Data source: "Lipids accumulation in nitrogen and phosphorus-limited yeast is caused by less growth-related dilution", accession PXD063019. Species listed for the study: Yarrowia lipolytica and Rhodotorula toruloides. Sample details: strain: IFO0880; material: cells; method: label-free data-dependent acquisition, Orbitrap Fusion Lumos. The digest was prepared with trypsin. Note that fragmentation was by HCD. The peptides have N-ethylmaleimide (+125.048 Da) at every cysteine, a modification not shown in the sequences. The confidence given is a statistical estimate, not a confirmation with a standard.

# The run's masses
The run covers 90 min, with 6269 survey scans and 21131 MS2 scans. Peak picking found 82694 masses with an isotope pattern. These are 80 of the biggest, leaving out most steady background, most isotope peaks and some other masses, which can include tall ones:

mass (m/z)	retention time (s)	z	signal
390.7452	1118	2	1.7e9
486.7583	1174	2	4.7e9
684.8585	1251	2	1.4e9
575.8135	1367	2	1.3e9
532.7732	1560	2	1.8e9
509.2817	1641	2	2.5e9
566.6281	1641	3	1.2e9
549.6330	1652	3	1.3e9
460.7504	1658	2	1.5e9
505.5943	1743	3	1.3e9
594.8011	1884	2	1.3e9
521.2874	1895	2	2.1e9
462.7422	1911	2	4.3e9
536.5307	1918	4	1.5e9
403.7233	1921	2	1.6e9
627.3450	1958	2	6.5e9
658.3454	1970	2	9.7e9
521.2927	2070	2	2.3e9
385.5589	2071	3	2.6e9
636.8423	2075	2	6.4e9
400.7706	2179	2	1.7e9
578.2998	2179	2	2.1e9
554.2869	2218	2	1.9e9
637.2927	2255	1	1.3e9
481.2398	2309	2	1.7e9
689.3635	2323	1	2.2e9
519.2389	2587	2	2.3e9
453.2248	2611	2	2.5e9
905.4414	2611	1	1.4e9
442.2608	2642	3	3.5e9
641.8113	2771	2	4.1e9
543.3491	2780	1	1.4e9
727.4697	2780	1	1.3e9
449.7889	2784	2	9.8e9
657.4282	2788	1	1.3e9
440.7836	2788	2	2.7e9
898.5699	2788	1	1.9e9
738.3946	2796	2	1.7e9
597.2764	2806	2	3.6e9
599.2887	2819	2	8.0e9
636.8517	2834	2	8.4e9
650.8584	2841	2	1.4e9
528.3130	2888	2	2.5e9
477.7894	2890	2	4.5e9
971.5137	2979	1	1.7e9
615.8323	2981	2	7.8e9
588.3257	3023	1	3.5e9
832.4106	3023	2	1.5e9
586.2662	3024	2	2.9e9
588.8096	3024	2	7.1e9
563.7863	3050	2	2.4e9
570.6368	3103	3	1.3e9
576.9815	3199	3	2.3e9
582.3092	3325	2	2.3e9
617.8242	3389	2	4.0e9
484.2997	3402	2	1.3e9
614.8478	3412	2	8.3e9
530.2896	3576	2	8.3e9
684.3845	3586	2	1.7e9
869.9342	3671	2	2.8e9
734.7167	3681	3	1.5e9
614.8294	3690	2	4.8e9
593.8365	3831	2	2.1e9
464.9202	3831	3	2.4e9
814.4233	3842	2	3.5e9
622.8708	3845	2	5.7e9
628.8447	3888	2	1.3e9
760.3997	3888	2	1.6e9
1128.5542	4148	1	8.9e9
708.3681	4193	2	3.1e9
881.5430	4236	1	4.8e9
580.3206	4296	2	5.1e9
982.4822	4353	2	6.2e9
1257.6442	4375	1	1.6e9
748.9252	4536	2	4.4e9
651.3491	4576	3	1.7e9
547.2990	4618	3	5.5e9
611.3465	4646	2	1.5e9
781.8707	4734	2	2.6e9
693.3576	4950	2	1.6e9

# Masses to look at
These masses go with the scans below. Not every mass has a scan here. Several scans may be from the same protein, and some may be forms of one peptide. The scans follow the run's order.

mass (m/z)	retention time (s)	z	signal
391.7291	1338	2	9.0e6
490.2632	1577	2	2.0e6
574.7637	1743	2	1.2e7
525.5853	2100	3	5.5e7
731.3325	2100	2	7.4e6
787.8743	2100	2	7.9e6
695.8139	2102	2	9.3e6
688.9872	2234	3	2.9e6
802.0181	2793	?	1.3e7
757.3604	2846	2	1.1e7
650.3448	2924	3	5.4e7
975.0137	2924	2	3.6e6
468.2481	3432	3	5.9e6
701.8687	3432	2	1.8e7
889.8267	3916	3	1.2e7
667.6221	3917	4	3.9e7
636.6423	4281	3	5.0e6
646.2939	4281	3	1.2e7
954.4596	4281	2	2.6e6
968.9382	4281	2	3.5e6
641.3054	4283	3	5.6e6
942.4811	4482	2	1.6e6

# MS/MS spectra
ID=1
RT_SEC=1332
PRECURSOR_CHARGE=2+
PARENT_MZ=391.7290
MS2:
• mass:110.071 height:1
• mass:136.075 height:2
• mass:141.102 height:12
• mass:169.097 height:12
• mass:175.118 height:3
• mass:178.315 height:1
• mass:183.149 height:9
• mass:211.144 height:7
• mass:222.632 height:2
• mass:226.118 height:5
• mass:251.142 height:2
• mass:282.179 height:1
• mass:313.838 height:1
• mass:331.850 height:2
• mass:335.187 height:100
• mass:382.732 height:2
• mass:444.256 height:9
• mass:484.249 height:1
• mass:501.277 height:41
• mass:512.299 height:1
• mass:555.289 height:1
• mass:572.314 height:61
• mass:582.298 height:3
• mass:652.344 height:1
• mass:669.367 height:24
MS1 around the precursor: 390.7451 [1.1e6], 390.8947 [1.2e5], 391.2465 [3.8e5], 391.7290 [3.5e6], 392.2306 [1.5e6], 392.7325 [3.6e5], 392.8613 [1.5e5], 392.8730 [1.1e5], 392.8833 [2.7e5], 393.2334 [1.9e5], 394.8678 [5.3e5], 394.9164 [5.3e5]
Suggested sequence: LPAGPATR
Match probability: 99%
Protein: Cell wall surface anchor family protein (FGENESH: predicted gene_14.66, A0A0K3CQ97)
Fragment assignments: 175.12 = y1, 444.26 = y4, 222.63 = y4 2+, 501.28 = y5, 251.14 = y5 2+, 572.31 = y6, 669.37 = y7, 335.19 = y7 2+, 211.14 = b2, 282.18 = b3, 484.25 = y5-NH3, 555.29 = y6-NH3, 652.34 = y7-NH3, 183.15 = a2, 141.10 = int(PA-CO), 169.10 = int(PA), 226.12 = int(PAG)

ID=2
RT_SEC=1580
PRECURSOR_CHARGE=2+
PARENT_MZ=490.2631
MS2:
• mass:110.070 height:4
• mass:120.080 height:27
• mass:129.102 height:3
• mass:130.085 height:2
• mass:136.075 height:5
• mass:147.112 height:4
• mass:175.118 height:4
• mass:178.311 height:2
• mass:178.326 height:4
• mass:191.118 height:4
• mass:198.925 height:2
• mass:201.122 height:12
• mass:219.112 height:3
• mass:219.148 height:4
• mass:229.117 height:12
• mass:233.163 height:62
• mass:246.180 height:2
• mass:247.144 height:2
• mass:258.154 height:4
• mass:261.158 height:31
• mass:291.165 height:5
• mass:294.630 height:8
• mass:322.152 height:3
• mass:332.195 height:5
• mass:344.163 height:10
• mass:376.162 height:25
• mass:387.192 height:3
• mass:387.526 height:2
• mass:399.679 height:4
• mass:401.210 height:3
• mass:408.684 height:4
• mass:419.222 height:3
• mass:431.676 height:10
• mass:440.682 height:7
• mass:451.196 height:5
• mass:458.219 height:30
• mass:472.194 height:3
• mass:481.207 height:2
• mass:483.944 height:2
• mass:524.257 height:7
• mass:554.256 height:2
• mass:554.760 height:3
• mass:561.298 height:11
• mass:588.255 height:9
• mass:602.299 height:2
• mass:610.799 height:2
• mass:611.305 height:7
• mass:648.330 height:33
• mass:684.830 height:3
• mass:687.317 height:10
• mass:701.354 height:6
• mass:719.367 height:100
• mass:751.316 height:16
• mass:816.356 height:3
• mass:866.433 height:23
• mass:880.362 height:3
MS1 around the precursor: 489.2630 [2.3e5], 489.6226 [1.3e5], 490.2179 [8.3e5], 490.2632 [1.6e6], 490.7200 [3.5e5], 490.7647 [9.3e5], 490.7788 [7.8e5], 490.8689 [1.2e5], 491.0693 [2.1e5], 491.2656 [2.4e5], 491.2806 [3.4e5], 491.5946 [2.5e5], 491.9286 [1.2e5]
Suggested sequence: LFASAAQGSK
Match probability: 99%
Protein: Pre-mRNA-processing factor 19 (FGENESH: predicted gene_1.769, A0A0K3C7T7)
Fragment assignments: 147.11 = y1, 291.17 = y3, 648.33 = y7, 719.37 = y8, 866.43 = y9, 261.16 = b2, 332.20 = b3, 419.22 = b4, 561.30 = b6, 129.10 = y1-H2O, 130.09 = y1-NH3, 701.35 = y8-H2O, 401.21 = b4-H2O, 233.16 = a2, 191.12 = int(FA-CO), 219.11 = int(FA), 120.08 = Imm-F

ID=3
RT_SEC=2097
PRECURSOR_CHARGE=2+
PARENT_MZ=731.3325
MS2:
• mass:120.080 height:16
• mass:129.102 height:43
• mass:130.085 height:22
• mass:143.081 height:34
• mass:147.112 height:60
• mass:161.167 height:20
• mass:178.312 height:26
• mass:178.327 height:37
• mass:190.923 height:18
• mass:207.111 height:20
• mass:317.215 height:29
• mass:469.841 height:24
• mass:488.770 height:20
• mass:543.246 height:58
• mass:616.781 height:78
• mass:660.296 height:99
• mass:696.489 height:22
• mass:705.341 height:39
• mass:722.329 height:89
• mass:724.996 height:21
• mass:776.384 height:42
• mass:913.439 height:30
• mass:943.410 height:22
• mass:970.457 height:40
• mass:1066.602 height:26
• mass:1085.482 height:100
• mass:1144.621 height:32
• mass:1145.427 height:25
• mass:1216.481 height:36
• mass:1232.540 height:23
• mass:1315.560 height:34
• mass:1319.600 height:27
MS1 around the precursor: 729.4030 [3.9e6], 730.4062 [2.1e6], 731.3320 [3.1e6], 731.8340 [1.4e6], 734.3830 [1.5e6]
Suggested sequence: AASFDGHAGESDAVK
Match probability: 99%
Protein: Pre-mRNA-processing factor 19 (FGENESH: predicted gene_1.769, A0A0K3C7T7)
Fragment assignments: 147.11 = y1, 317.22 = y3, 705.34 = y7, 776.38 = y8, 913.44 = y9, 970.46 = y10, 1085.48 = y11, 543.25 = y11 2+, 1232.54 = y12, 616.78 = y12 2+, 1319.60 = y13, 660.30 = y13 2+, 143.08 = b2, 1145.43 = b12, 1216.48 = b13, 1315.56 = b14, 129.10 = y1-H2O, 130.09 = y1-NH3, 722.33 = parent-H2O 2+, 120.08 = Imm-F

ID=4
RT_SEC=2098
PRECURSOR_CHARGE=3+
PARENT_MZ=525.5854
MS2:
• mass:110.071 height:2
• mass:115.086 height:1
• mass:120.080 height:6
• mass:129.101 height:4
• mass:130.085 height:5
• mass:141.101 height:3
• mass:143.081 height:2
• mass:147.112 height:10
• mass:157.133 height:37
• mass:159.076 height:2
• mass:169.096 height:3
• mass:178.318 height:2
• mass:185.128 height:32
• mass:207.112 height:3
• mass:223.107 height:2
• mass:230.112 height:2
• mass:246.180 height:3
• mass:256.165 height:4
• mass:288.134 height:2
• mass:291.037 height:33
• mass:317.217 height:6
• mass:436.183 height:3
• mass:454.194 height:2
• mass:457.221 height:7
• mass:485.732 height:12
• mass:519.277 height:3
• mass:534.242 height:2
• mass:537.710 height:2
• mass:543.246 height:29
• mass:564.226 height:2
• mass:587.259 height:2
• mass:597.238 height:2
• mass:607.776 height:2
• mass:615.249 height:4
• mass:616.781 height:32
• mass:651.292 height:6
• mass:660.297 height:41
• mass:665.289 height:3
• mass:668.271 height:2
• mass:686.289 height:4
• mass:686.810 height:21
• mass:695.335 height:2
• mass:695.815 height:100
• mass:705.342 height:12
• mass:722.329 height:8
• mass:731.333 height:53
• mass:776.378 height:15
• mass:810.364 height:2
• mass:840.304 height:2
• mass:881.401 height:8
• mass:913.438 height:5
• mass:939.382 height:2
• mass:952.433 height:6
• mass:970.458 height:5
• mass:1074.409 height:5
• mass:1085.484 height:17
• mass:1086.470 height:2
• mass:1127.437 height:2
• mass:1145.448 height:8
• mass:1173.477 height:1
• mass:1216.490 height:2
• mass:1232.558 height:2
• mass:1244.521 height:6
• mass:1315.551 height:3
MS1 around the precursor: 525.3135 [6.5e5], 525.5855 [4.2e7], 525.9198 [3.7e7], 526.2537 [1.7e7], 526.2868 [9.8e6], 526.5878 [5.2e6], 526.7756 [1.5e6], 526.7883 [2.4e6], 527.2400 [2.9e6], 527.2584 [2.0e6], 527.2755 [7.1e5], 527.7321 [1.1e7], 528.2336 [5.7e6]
Against scan 3, the neutral mass is about 113.08 Da heavier. The two peak together, so the shorter may have broken off the longer in the ion source. The peaks in common include that scan's y8, y9, y10, y11, y11 2+, y12, y12 2+ and y13 2+. Shifted by that mass: that scan's b2 to 256.17 (b3 here).
Suggested sequence: LAASFDGHAGESDAVK
Match probability: 99%
Protein: Pre-mRNA-processing factor 19 (FGENESH: predicted gene_1.769, A0A0K3C7T7)
Fragment assignments: 147.11 = y1, 246.18 = y2, 317.22 = y3, 519.28 = y5, 705.34 = y7, 776.38 = y8, 913.44 = y9, 457.22 = y9 2+, 970.46 = y10, 485.73 = y10 2+, 1085.48 = y11, 543.25 = y11 2+, 1232.56 = y12, 616.78 = y12 2+, 660.30 = y13 2+, 695.82 = y14 2+, 731.33 = y15 2+, 185.13 = b2, 256.17 = b3, 665.29 = b14 2+, 129.10 = y1-H2O, 130.09 = y1-NH3, 534.24 = y11-H2O 2+, 607.78 = y12-H2O 2+, 651.29 = y13-H2O 2+, 686.81 = y14-H2O 2+, 722.33 = y15-H2O 2+, 157.13 = a2, 115.09 = int(AA-CO), 143.08 = int(AA), 159.08 = int(AS), 230.11 = int(AAS), 110.07 = Imm-H, 120.08 = Imm-F

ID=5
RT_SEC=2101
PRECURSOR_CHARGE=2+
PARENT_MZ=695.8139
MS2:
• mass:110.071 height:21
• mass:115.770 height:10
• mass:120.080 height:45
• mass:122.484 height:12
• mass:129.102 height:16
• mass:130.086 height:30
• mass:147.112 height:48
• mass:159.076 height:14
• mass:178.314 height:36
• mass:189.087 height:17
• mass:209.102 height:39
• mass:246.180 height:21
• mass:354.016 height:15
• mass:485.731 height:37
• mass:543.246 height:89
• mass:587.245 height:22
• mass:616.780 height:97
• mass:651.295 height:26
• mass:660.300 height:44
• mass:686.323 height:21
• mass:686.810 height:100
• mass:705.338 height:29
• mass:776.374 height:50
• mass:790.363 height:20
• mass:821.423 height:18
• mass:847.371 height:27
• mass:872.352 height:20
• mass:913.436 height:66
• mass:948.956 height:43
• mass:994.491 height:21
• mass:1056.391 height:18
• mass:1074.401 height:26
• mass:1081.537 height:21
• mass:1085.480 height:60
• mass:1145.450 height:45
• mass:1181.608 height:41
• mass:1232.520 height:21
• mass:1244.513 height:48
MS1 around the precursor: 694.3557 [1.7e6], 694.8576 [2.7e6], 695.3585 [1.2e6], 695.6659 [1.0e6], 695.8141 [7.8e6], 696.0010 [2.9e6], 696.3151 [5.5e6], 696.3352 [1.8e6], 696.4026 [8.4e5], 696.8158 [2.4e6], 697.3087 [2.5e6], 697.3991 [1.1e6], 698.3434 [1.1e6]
Compared with scan 3, this peptide measures about 71.04 Da lighter. The two peak together, so the shorter may have broken off the longer in the ion source. Shared peaks include scan 3's y1, y7, y8, y9, y11, y11 2+, y12 2+ and y13 2+. Shifted by that mass: scan 3's b12 to 1074.40 (b11 here), b13 to 1145.45 (b12 here), b14 to 1244.51 (b13 here), y3 to 246.18 (y2 here).
Suggested sequence: ASFDGHAGESDAVK
Match probability: 99%
Protein: Pre-mRNA-processing factor 19 (FGENESH: predicted gene_1.769, A0A0K3C7T7)
Fragment assignments: 147.11 = y1, 246.18 = y2, 705.34 = y7, 776.37 = y8, 913.44 = y9, 485.73 = y10 2+, 1085.48 = y11, 543.25 = y11 2+, 616.78 = y12 2+, 660.30 = y13 2+, 159.08 = b2, 872.35 = b9, 1074.40 = b11, 1145.45 = b12, 1244.51 = b13, 129.10 = y1-H2O, 130.09 = y1-NH3, 651.30 = y13-H2O 2+, 1056.39 = b11-H2O, 686.81 = parent-H2O 2+, 209.10 = int(HA), 110.07 = Imm-H, 120.08 = Imm-F

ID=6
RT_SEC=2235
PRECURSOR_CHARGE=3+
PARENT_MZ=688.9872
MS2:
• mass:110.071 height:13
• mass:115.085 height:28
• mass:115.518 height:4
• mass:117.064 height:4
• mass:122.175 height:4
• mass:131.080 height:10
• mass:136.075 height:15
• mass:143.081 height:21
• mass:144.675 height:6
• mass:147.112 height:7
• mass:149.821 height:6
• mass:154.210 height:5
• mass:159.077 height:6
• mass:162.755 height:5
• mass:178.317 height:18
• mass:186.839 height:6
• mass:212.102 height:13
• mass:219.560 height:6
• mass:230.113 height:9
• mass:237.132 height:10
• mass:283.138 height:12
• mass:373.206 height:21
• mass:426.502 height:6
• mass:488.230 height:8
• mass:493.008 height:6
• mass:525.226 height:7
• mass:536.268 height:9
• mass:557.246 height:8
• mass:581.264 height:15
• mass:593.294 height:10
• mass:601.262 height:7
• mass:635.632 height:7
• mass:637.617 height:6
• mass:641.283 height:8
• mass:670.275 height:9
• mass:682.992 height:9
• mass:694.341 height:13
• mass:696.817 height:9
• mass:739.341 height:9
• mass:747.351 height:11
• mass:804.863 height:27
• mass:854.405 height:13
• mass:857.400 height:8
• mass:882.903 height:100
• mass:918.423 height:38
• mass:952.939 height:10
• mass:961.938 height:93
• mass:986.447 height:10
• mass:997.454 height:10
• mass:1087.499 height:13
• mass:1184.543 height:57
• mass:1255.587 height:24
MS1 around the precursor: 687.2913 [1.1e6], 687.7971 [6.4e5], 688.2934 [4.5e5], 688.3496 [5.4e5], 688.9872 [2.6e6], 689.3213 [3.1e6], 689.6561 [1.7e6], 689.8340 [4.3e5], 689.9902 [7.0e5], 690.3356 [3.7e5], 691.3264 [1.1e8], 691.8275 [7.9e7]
Suggested sequence: AASAGVDTHAPTEYTGPEYK
Match probability: 99%
Protein: Pre-mRNA-processing factor 19 (FGENESH: predicted gene_1.769, A0A0K3C7T7)
Fragment assignments: 147.11 = y1, 536.27 = y4, 593.29 = y5, 694.34 = y6, 857.40 = y7, 986.45 = y8, 1087.50 = y9, 1184.54 = y10, 1255.59 = y11, 696.82 = y12 2+, 747.35 = y13 2+, 804.86 = y14 2+, 854.41 = y15 2+, 882.90 = y16 2+, 918.42 = y17 2+, 961.94 = y18 2+, 997.45 = y19 2+, 143.08 = b2, 230.11 = b3, 952.94 = y18-H2O 2+, 212.10 = b3-H2O, 283.14 = b4-H2O, 115.09 = a2, 682.99 = parent-H2O 3+, 131.08 = int(AS-CO), 159.08 = int(AS), 110.07 = Imm-H, 136.08 = Imm-Y

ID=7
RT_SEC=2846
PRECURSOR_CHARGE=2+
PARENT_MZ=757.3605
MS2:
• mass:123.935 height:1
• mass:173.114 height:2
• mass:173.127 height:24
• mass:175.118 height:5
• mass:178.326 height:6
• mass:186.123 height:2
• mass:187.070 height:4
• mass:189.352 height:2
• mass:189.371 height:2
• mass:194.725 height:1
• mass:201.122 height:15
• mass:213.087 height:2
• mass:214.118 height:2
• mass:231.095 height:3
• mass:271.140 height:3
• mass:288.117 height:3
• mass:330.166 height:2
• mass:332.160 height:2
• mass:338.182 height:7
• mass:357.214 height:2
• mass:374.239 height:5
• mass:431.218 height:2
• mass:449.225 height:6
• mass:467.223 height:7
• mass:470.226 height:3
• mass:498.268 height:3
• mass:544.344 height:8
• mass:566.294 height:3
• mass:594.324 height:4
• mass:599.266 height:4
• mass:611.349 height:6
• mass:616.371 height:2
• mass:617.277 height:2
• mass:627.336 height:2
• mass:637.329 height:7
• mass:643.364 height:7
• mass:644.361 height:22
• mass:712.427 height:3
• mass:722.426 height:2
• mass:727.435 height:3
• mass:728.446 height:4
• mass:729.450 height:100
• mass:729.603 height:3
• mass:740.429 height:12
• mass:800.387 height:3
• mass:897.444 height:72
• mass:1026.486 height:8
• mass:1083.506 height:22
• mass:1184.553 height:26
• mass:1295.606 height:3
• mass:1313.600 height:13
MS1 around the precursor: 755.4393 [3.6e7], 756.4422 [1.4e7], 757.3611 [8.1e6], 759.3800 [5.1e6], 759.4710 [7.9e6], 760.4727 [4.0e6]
Suggested sequence: SLETGEPYAVEYR
Match probability: 99%
Protein: histidine kinase (FGENESH: predicted gene_11.303, A0A0K3CRZ3)
Fragment assignments: 175.12 = y1, 338.18 = y2, 467.22 = y3, 566.29 = y4, 637.33 = y5, 800.39 = y6, 897.44 = y7, 449.23 = y7 2+, 1026.49 = y8, 1083.51 = y9, 1184.55 = y10, 1313.60 = y11, 201.12 = b2, 330.17 = b3, 431.22 = b4, 617.28 = b6, 470.23 = b5-H2O, 599.27 = b6-H2O, 173.13 = a2, 187.07 = int(GE), 213.09 = int(ET-H2O), 231.10 = int(ET), 288.12 = int(ETG), 332.16 = int(PYA)

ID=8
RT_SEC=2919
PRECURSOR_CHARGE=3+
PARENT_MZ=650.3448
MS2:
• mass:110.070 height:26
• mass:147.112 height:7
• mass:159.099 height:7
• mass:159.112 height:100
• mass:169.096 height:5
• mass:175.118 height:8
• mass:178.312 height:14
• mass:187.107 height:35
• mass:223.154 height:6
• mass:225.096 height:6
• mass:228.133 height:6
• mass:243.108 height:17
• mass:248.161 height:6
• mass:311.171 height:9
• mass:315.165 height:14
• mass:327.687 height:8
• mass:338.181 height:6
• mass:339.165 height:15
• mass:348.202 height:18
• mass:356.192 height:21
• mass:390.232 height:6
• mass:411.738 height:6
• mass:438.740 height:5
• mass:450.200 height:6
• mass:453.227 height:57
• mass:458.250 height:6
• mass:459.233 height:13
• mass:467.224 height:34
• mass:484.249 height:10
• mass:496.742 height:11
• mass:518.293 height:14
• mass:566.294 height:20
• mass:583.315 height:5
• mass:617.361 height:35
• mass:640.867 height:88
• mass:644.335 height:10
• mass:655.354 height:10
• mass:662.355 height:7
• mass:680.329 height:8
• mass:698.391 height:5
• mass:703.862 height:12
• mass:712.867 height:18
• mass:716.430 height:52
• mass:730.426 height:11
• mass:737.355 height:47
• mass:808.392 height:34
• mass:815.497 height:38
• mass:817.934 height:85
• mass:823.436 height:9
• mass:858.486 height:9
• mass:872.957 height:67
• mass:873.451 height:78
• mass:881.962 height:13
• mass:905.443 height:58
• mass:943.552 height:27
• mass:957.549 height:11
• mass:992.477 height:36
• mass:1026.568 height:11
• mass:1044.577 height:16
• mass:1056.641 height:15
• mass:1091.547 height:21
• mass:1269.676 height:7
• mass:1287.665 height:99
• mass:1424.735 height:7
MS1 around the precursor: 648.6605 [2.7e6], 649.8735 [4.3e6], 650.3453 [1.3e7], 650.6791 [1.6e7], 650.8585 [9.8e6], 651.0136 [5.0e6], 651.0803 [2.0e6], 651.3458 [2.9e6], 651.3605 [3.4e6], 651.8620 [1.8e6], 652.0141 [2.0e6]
Suggested sequence: SVQPLHPVVSPAGNVYER
Match probability: 99%
Protein: Pre-mRNA-processing factor 19 (FGENESH: predicted gene_1.769, A0A0K3C7T7)
Fragment assignments: 175.12 = y1, 467.22 = y3, 566.29 = y4, 680.33 = y5, 737.36 = y6, 808.39 = y7, 905.44 = y8, 453.23 = y8 2+, 992.48 = y9, 496.74 = y9 2+, 1091.55 = y10, 1287.67 = y12, 644.34 = y12 2+, 1424.74 = y13, 712.87 = y13 2+, 817.93 = y15 2+, 881.96 = y16 2+, 187.11 = b2, 315.17 = b3, 662.36 = b6, 858.49 = b8, 957.55 = b9, 1044.58 = b10, 1269.68 = b13, 823.44 = b16 2+, 450.20 = y3-NH3, 703.86 = y13-H2O 2+, 872.96 = y16-H2O 2+, 873.45 = y16-NH3 2+, 169.10 = b2-H2O, 1026.57 = b10-H2O, 159.11 = a2, 228.13 = int(VQ), 243.11 = int(AGN), 348.20 = int(PLH), 110.07 = Imm-H

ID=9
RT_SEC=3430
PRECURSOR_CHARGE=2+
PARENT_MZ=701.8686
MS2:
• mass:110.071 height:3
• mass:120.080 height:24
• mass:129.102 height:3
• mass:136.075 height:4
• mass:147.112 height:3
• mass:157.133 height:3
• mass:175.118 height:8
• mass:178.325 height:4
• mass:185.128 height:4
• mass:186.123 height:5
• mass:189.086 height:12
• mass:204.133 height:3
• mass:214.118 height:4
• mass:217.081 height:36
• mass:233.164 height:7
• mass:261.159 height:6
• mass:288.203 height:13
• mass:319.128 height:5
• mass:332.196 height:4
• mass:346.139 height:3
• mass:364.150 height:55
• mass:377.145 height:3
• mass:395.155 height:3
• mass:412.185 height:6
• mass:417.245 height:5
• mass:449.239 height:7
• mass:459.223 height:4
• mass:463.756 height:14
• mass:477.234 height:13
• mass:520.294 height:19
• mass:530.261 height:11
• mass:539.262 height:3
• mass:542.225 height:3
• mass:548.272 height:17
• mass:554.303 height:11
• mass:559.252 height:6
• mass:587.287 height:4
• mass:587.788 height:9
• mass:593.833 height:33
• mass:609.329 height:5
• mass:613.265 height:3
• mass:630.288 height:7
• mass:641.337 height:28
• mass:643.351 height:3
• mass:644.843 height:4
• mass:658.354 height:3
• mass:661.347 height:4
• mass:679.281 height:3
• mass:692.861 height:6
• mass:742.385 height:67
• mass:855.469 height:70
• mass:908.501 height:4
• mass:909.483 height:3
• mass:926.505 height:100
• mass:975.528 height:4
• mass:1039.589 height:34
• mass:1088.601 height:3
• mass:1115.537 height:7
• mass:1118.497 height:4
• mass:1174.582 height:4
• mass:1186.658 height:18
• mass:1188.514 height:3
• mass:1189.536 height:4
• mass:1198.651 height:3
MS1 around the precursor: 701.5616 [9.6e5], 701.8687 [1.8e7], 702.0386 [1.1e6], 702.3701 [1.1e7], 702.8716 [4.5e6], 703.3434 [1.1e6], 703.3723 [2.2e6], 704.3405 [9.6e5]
Suggested sequence: SEFLALTSHELR
Match probability: 99%
Protein: histidine kinase (FGENESH: predicted gene_11.303, A0A0K3CRZ3)
Fragment assignments: 175.12 = y1, 288.20 = y2, 417.25 = y3, 554.30 = y4, 641.34 = y5, 742.39 = y6, 855.47 = y7, 926.51 = y8, 463.76 = y8 2+, 1039.59 = y9, 520.29 = y9 2+, 1186.66 = y10, 593.83 = y10 2+, 658.35 = y11 2+, 217.08 = b2, 364.15 = b3, 477.23 = b4, 548.27 = b5, 1115.54 = b10, 908.50 = y8-H2O, 909.48 = y8-NH3, 346.14 = b3-H2O, 459.22 = b4-H2O, 530.26 = b5-H2O, 643.35 = b6-H2O, 189.09 = a2, 449.24 = a4, 692.86 = parent-H2O 2+, 157.13 = int(LA-CO), 185.13 = int(LA), 233.16 = int(FL-CO), 261.16 = int(FL), 332.20 = int(FLA), 110.07 = Imm-H, 120.08 = Imm-F

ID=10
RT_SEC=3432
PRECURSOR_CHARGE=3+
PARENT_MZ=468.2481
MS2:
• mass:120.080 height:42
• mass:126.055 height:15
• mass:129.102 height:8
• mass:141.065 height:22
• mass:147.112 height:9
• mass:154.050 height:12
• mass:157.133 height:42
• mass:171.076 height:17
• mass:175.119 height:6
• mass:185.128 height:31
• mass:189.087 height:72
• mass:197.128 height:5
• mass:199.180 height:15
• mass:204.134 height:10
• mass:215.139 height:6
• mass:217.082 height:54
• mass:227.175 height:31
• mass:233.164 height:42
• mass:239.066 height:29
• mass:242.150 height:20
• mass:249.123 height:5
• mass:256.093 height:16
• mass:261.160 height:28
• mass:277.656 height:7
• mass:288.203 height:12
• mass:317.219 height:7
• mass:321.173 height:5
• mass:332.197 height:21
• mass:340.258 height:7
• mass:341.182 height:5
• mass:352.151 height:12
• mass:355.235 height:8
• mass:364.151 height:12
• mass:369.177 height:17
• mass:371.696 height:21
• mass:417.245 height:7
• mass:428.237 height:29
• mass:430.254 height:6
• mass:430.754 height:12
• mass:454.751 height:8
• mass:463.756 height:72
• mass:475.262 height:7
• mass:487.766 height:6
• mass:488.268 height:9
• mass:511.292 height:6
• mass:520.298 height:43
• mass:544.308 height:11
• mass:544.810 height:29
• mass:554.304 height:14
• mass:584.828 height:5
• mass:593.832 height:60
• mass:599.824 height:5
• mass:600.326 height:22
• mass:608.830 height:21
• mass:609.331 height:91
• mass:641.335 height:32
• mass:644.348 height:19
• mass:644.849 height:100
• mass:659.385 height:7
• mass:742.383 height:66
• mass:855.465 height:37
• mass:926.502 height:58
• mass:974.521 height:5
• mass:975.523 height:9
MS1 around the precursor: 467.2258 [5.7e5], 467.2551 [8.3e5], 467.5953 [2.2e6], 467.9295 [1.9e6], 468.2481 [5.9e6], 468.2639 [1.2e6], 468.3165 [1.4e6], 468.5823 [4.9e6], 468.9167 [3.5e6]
Same neutral mass as scan 9, at another charge and at about the same time. Recurring here: scan 9's y4, y5, y6, y7, y8, y8 2+, y9 2+ and y10 2+.
Suggested sequence: SEFLALTSHELR
Match probability: 99%
Protein: histidine kinase (FGENESH: predicted gene_11.303, A0A0K3CRZ3)
Fragment assignments: 175.12 = y1, 288.20 = y2, 417.25 = y3, 554.30 = y4, 277.66 = y4 2+, 641.34 = y5, 321.17 = y5 2+, 742.38 = y6, 371.70 = y6 2+, 855.47 = y7, 428.24 = y7 2+, 926.50 = y8, 463.76 = y8 2+, 520.30 = y9 2+, 593.83 = y10 2+, 217.08 = b2, 364.15 = b3, 454.75 = y8-H2O 2+, 511.29 = y9-H2O 2+, 584.83 = y10-H2O 2+, 189.09 = a2, 157.13 = int(LA-CO), 185.13 = int(LA), 197.13 = int(LT-H2O), 215.14 = int(LT), 233.16 = int(FL-CO), 261.16 = int(FL), 332.20 = int(FLA), 120.08 = Imm-F

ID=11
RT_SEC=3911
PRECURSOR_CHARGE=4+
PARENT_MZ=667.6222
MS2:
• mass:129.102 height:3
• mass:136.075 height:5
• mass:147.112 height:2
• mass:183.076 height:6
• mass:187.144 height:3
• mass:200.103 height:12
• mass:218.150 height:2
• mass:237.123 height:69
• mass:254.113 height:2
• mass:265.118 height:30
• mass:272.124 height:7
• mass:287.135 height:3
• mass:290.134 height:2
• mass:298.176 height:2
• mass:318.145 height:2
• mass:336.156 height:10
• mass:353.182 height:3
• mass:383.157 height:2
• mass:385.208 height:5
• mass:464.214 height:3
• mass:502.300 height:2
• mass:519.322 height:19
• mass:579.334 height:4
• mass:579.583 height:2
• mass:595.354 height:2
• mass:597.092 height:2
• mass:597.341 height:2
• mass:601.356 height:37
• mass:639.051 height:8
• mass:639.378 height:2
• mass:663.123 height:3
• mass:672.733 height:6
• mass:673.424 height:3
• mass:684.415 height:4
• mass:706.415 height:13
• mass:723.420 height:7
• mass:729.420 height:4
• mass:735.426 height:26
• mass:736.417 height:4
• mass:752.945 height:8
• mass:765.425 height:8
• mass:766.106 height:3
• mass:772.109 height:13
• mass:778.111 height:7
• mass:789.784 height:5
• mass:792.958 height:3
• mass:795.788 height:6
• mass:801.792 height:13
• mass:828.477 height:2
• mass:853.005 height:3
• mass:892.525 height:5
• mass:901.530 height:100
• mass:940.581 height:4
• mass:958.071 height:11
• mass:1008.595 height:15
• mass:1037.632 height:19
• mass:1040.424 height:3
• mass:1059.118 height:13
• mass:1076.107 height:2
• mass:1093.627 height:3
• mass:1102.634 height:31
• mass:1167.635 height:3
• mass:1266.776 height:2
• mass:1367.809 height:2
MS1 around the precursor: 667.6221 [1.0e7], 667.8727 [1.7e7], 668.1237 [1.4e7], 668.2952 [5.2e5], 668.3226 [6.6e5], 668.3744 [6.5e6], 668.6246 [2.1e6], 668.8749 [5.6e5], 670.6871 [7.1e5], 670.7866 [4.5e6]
Suggested sequence: TYAQSTTIPSLHTTKPPGISALALAK
Match probability: 99%
Protein: Pre-mRNA-processing factor 19 (FGENESH: predicted gene_1.769, A0A0K3C7T7)
Fragment assignments: 147.11 = y1, 218.15 = y2, 673.42 = y7, 940.58 = y10, 1037.63 = y11, 519.32 = y11 2+, 1266.78 = y13, 684.42 = y14 2+, 752.95 = y15 2+, 502.30 = y15 3+, 853.01 = y17 2+, 901.53 = y18 2+, 601.36 = y18 3+, 958.07 = y19 2+, 639.05 = y19 3+, 1008.60 = y20 2+, 672.73 = y20 3+, 1059.12 = y21 2+, 706.42 = y21 3+, 1102.63 = y22 2+, 735.43 = y22 3+, 778.11 = y23 3+, 801.79 = y24 3+, 265.12 = b2, 336.16 = b3, 464.21 = b4, 129.10 = y1-H2O, 892.53 = y18-H2O 2+, 1093.63 = y22-H2O 2+, 318.15 = b3-H2O, 237.12 = a2, 663.12 = parent-H2O 4+, 200.10 = int(AQ), 272.12 = int(STT-H2O), 287.14 = int(AQS), 290.13 = int(STT), 298.18 = int(IPS), 136.08 = Imm-Y

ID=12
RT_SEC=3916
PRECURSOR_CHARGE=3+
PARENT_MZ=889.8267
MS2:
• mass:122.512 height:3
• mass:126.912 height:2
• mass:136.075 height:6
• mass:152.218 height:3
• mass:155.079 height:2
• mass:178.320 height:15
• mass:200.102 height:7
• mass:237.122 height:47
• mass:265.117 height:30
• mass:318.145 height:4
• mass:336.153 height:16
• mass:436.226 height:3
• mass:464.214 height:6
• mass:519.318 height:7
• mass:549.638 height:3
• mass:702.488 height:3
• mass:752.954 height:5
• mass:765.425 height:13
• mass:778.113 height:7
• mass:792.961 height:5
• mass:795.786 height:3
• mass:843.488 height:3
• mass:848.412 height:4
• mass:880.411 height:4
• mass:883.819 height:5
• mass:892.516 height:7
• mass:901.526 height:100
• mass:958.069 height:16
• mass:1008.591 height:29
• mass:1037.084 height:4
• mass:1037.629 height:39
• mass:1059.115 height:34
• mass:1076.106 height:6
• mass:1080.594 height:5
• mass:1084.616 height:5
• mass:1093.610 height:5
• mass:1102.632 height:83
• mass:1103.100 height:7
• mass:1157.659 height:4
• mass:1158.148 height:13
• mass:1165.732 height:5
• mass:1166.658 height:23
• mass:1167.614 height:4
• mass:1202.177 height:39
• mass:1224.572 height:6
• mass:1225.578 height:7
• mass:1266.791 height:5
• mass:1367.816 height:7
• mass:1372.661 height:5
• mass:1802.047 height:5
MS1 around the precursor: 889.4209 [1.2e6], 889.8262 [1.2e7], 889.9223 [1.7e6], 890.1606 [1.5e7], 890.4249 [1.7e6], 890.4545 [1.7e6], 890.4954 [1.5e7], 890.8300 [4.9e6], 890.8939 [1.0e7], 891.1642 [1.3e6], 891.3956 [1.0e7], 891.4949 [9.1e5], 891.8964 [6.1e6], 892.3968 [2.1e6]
The same neutral mass as scan 11, in a different charge state and at about the same time. The peaks in common include scan 11's y11, y11 2+, y18 2+, y19 2+, y20 2+, y21 2+, y22 2+ and y23 3+.
Suggested sequence: TYAQSTTIPSLHTTKPPGISALALAK
Match probability: 90%
Protein: Pre-mRNA-processing factor 19 (FGENESH: predicted gene_1.769, A0A0K3C7T7)
Fragment assignments: 1037.63 = y11, 519.32 = y11 2+, 1165.73 = y12, 1367.82 = y14, 1802.05 = y18, 901.53 = y18 2+, 958.07 = y19 2+, 1008.59 = y20 2+, 1059.12 = y21 2+, 1102.63 = y22 2+, 1166.66 = y23 2+, 778.11 = y23 3+, 1202.18 = y24 2+, 265.12 = b2, 336.15 = b3, 464.21 = b4, 892.52 = y18-H2O 2+, 1157.66 = y23-H2O 2+, 1158.15 = y23-NH3 2+, 318.15 = b3-H2O, 848.41 = b8-H2O, 237.12 = a2, 883.82 = parent-H2O 3+, 200.10 = int(AQ), 136.08 = Imm-Y

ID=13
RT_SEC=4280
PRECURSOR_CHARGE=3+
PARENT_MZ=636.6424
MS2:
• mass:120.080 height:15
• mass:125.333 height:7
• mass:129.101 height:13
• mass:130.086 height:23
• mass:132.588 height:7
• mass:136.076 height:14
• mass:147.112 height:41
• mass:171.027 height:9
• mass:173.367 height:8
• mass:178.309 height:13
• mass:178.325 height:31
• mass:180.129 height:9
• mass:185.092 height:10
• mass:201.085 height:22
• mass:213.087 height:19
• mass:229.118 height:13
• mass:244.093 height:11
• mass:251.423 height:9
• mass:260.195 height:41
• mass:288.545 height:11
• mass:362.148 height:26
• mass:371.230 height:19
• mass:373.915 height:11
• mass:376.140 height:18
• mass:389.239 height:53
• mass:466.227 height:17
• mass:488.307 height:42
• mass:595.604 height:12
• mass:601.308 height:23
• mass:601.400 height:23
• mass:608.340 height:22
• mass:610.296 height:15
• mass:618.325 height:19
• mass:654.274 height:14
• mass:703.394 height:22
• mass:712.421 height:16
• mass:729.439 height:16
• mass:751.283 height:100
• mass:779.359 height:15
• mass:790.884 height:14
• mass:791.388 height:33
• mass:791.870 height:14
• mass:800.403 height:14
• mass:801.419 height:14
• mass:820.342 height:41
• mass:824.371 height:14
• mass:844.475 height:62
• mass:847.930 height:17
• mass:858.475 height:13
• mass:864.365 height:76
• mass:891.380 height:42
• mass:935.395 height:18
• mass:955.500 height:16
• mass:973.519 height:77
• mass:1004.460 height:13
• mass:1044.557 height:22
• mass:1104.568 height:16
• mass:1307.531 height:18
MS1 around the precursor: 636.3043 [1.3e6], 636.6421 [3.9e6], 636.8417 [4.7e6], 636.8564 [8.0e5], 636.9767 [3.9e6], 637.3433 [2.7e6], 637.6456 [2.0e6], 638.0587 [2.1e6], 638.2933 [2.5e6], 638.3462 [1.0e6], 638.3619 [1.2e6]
Suggested sequence: DPITGDQLAEDQLVEIK + an aluminium ion in place of three protons (+23.958 Da) (site open)
Match probability: 90%
Protein: Pre-mRNA-processing factor 19 (FGENESH: predicted gene_1.769, A0A0K3C7T7)
Fragment assignments: 147.11 = y1, 260.20 = y2, 389.24 = y3, 488.31 = y4, 844.48 = y7, 973.52 = y8, 1044.56 = y9, 791.87 = y14 2+, 213.09 = b2, 751.28 = b7, 864.37 = b8, 935.40 = b9, 1307.53 = b12, 129.10 = y1-H2O, 130.09 = y1-NH3, 371.23 = y3-H2O, 712.42 = y6-NH3, 955.50 = y8-H2O, 466.23 = b5-H2O, 185.09 = a2, 201.09 = int(AE), 229.12 = int(VE), 244.09 = int(DQ)

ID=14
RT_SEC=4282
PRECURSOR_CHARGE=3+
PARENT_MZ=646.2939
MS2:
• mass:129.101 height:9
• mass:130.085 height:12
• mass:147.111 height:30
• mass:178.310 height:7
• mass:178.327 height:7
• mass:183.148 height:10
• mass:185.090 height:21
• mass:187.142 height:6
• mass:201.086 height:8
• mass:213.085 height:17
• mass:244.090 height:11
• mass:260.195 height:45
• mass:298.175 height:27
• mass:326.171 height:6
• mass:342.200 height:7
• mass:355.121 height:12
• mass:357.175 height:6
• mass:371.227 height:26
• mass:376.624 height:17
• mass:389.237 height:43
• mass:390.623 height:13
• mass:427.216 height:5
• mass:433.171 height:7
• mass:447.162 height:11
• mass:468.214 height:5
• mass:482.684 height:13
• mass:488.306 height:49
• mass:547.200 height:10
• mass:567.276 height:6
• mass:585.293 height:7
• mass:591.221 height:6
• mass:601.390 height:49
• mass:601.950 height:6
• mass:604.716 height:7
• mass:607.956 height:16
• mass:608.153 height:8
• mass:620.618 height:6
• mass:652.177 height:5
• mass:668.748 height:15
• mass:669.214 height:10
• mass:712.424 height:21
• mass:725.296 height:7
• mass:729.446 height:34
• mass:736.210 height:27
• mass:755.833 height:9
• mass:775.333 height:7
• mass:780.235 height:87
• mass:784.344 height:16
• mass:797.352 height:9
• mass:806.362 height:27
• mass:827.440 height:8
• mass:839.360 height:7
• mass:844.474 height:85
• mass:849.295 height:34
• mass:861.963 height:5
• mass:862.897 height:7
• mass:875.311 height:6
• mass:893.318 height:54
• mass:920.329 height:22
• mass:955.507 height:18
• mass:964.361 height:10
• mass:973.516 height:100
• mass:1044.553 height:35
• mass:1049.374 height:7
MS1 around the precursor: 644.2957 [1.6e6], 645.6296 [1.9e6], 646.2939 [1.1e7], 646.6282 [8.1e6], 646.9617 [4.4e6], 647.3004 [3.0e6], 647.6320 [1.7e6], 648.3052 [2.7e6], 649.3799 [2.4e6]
Compared with scan 13, this peptide measures about 28.95 Da heavier. The peaks in common include that scan's b2, y1, y2, y3, y4, y7, y8 and y9. Shifted by that mass, divided by the ion's charge: scan 13's b7 to 780.24, b8 to 893.32, b9 to 964.36, y14 2+ to 806.36.
Suggested sequence: DPITGDQLAEDQLVEIK with an iron(III) ion in place of three protons (+52.911 Da); the site is not settled
Match probability: 90%
Protein: Pre-mRNA-processing factor 19 (FGENESH: predicted gene_1.769, A0A0K3C7T7)
Fragment assignments: 147.11 = y1, 260.20 = y2, 389.24 = y3, 488.31 = y4, 601.39 = y5, 729.45 = y6, 844.47 = y7, 973.52 = y8, 1044.55 = y9, 755.83 = y13 2+, 806.36 = y14 2+, 862.90 = y15 2+, 213.09 = b2, 326.17 = b3, 427.22 = b4, 652.18 = b6, 780.24 = b7, 893.32 = b8, 964.36 = b9, 129.10 = y1-H2O, 130.09 = y1-NH3, 371.23 = y3-H2O, 712.42 = y6-NH3, 827.44 = y7-NH3, 955.51 = y8-H2O, 797.35 = y14-H2O 2+, 875.31 = b8-H2O, 185.09 = a2, 298.18 = a3, 201.09 = int(AE), 244.09 = int(DQ), 342.20 = int(LVE), 357.18 = int(DQL)

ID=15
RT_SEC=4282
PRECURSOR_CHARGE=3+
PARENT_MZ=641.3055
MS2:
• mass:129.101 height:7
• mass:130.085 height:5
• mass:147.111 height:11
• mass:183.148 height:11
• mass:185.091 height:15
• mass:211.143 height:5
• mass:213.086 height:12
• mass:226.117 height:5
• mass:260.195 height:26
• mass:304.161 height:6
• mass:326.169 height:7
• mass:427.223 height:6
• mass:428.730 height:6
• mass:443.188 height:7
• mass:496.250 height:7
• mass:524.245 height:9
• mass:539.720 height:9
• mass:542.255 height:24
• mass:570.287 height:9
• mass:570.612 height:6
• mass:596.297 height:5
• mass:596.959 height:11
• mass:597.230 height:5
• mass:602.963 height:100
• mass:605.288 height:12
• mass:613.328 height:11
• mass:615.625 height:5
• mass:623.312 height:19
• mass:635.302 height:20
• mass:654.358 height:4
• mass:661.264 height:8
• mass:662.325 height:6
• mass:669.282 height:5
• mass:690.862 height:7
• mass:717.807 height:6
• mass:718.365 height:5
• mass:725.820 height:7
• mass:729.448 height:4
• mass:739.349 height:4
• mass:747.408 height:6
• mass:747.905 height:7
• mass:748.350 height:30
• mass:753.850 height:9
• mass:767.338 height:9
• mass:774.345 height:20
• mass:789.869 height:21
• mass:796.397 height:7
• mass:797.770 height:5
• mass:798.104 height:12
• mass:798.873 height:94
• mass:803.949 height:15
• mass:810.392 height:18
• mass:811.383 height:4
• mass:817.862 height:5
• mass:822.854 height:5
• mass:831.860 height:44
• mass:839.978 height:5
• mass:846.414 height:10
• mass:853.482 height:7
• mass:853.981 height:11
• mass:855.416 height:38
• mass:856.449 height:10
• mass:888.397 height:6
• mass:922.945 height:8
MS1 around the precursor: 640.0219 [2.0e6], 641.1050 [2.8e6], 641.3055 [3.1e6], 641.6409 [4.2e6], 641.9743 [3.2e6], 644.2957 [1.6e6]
Suggested sequence: DPITGDQLAEDQLVEIK plus a calcium ion in place of two protons (+37.947 Da), site not determined
Match probability: 40%
Protein: Pre-mRNA-processing factor 19 (FGENESH: predicted gene_1.769, A0A0K3C7T7), if the peptide is right
Fragment assignments: 147.11 = y1, 260.20 = y2, 729.45 = y6, 748.35 = y13 2+, 798.87 = y14 2+, 855.42 = y15 2+, 570.61 = y15 3+, 602.96 = y16 3+, 213.09 = b2, 326.17 = b3, 427.22 = b4, 129.10 = y1-H2O, 130.09 = y1-NH3, 739.35 = y13-H2O 2+, 789.87 = y14-H2O 2+, 846.41 = y15-H2O 2+, 185.09 = a2, 635.30 = parent-H2O 3+

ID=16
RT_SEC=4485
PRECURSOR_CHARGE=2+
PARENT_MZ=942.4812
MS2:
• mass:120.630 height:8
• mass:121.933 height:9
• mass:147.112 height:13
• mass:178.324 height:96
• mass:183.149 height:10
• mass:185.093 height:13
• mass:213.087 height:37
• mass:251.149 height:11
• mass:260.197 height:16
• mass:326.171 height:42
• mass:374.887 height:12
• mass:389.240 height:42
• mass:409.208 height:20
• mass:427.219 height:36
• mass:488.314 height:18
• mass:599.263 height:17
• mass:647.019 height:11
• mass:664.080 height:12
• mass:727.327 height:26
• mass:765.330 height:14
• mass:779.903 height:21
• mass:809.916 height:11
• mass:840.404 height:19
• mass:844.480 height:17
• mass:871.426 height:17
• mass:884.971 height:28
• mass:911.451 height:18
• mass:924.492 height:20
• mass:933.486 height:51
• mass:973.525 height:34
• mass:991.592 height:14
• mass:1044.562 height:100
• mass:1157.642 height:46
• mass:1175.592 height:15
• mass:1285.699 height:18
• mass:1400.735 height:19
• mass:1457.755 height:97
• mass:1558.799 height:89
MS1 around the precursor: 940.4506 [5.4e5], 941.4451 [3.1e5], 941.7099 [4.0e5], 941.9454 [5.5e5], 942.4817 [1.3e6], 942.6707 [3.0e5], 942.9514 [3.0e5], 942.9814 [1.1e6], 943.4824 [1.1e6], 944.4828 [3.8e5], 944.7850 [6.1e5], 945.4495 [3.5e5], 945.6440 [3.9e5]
Compared with scan 13, this peptide measures about 23.96 Da lighter. The peaks in common include that scan's b2, y1, y2, y3, y4, y7, y8 and y9. Shifted by that mass, divided by the ion's charge: that scan's b7 to 727.33, b8 to 840.40, b9 to 911.45, y14 2+ to 779.90.
Suggested sequence: DPITGDQLAEDQLVEIK
Match probability: 99%
Protein: Pre-mRNA-processing factor 19 (FGENESH: predicted gene_1.769, A0A0K3C7T7)
Fragment assignments: 147.11 = y1, 260.20 = y2, 389.24 = y3, 488.31 = y4, 844.48 = y7, 973.53 = y8, 1044.56 = y9, 1157.64 = y10, 1285.70 = y11, 1400.74 = y12, 1457.76 = y13, 1558.80 = y14, 779.90 = y14 2+, 884.97 = y16 2+, 213.09 = b2, 326.17 = b3, 427.22 = b4, 599.26 = b6, 727.33 = b7, 840.40 = b8, 911.45 = b9, 409.21 = b4-H2O, 185.09 = a2, 933.49 = parent-H2O 2+

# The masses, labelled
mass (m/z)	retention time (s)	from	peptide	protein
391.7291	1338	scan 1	LPAGPATR	Cell wall surface anchor family protein (A0A0K3CQ97)
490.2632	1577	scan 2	LFASAAQGSK	Pre-mRNA-processing factor 19 (A0A0K3C7T7)
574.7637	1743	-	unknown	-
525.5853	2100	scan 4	LAASFDGHAGESDAVK	Pre-mRNA-processing factor 19 (A0A0K3C7T7)
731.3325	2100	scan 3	AASFDGHAGESDAVK	Pre-mRNA-processing factor 19 (A0A0K3C7T7)
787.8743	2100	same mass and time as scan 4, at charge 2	LAASFDGHAGESDAVK	Pre-mRNA-processing factor 19 (A0A0K3C7T7)
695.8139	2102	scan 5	ASFDGHAGESDAVK	Pre-mRNA-processing factor 19 (A0A0K3C7T7)
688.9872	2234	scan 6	AASAGVDTHAPTEYTGPEYK	Pre-mRNA-processing factor 19 (A0A0K3C7T7)
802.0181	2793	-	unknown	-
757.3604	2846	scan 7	SLETGEPYAVEYR	histidine kinase (A0A0K3CRZ3)
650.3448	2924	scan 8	SVQPLHPVVSPAGNVYER	Pre-mRNA-processing factor 19 (A0A0K3C7T7)
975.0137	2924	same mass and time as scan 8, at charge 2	SVQPLHPVVSPAGNVYER	Pre-mRNA-processing factor 19 (A0A0K3C7T7)
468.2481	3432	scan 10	SEFLALTSHELR	histidine kinase (A0A0K3CRZ3)
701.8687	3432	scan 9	SEFLALTSHELR	histidine kinase (A0A0K3CRZ3)
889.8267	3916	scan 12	TYAQSTTIPSLHTTKPPGISALALAK	Pre-mRNA-processing factor 19 (A0A0K3C7T7)
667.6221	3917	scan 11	TYAQSTTIPSLHTTKPPGISALALAK	Pre-mRNA-processing factor 19 (A0A0K3C7T7)
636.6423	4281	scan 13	DPITGDQLAEDQLVEIK with an aluminium ion in place of three protons (+23.958 Da) (unlocalised)	Pre-mRNA-processing factor 19 (A0A0K3C7T7)
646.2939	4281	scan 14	DPITGDQLAEDQLVEIK + an iron(III) ion in place of three protons (+52.911 Da) (site open)	Pre-mRNA-processing factor 19 (A0A0K3C7T7)
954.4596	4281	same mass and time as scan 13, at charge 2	DPITGDQLAEDQLVEIK and an aluminium ion in place of three protons (+23.958 Da), position not fixed by the fragments	Pre-mRNA-processing factor 19 (A0A0K3C7T7)
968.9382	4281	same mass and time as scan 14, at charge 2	DPITGDQLAEDQLVEIK plus an iron(III) ion in place of three protons (+52.911 Da), site not determined	Pre-mRNA-processing factor 19 (A0A0K3C7T7)
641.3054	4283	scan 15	DPITGDQLAEDQLVEIK, carrying a calcium ion in place of two protons (+37.947 Da) at an undetermined site (only a guess)	Pre-mRNA-processing factor 19 (A0A0K3C7T7), if the peptide is right
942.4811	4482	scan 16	DPITGDQLAEDQLVEIK	Pre-mRNA-processing factor 19 (A0A0K3C7T7)

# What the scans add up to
- Scans 2, 3, 4, 5, 6, 8, 11, 12, 13, 14 and 16: 8 peptides of Pre-mRNA-processing factor 19 (FGENESH: predicted gene_1.769, A0A0K3C7T7). These scans cover residues 9-26, 40-56, 204-229, 396-411, 424-433 and 1036-1055 of its 1389 residues. Scan 15 may belong here too.
- Scans 7, 9 and 10: 2 peptides of histidine kinase (FGENESH: predicted gene_11.303, A0A0K3CRZ3). These scans cover residues 988-1000 and 1195-1206 of its 1632 residues.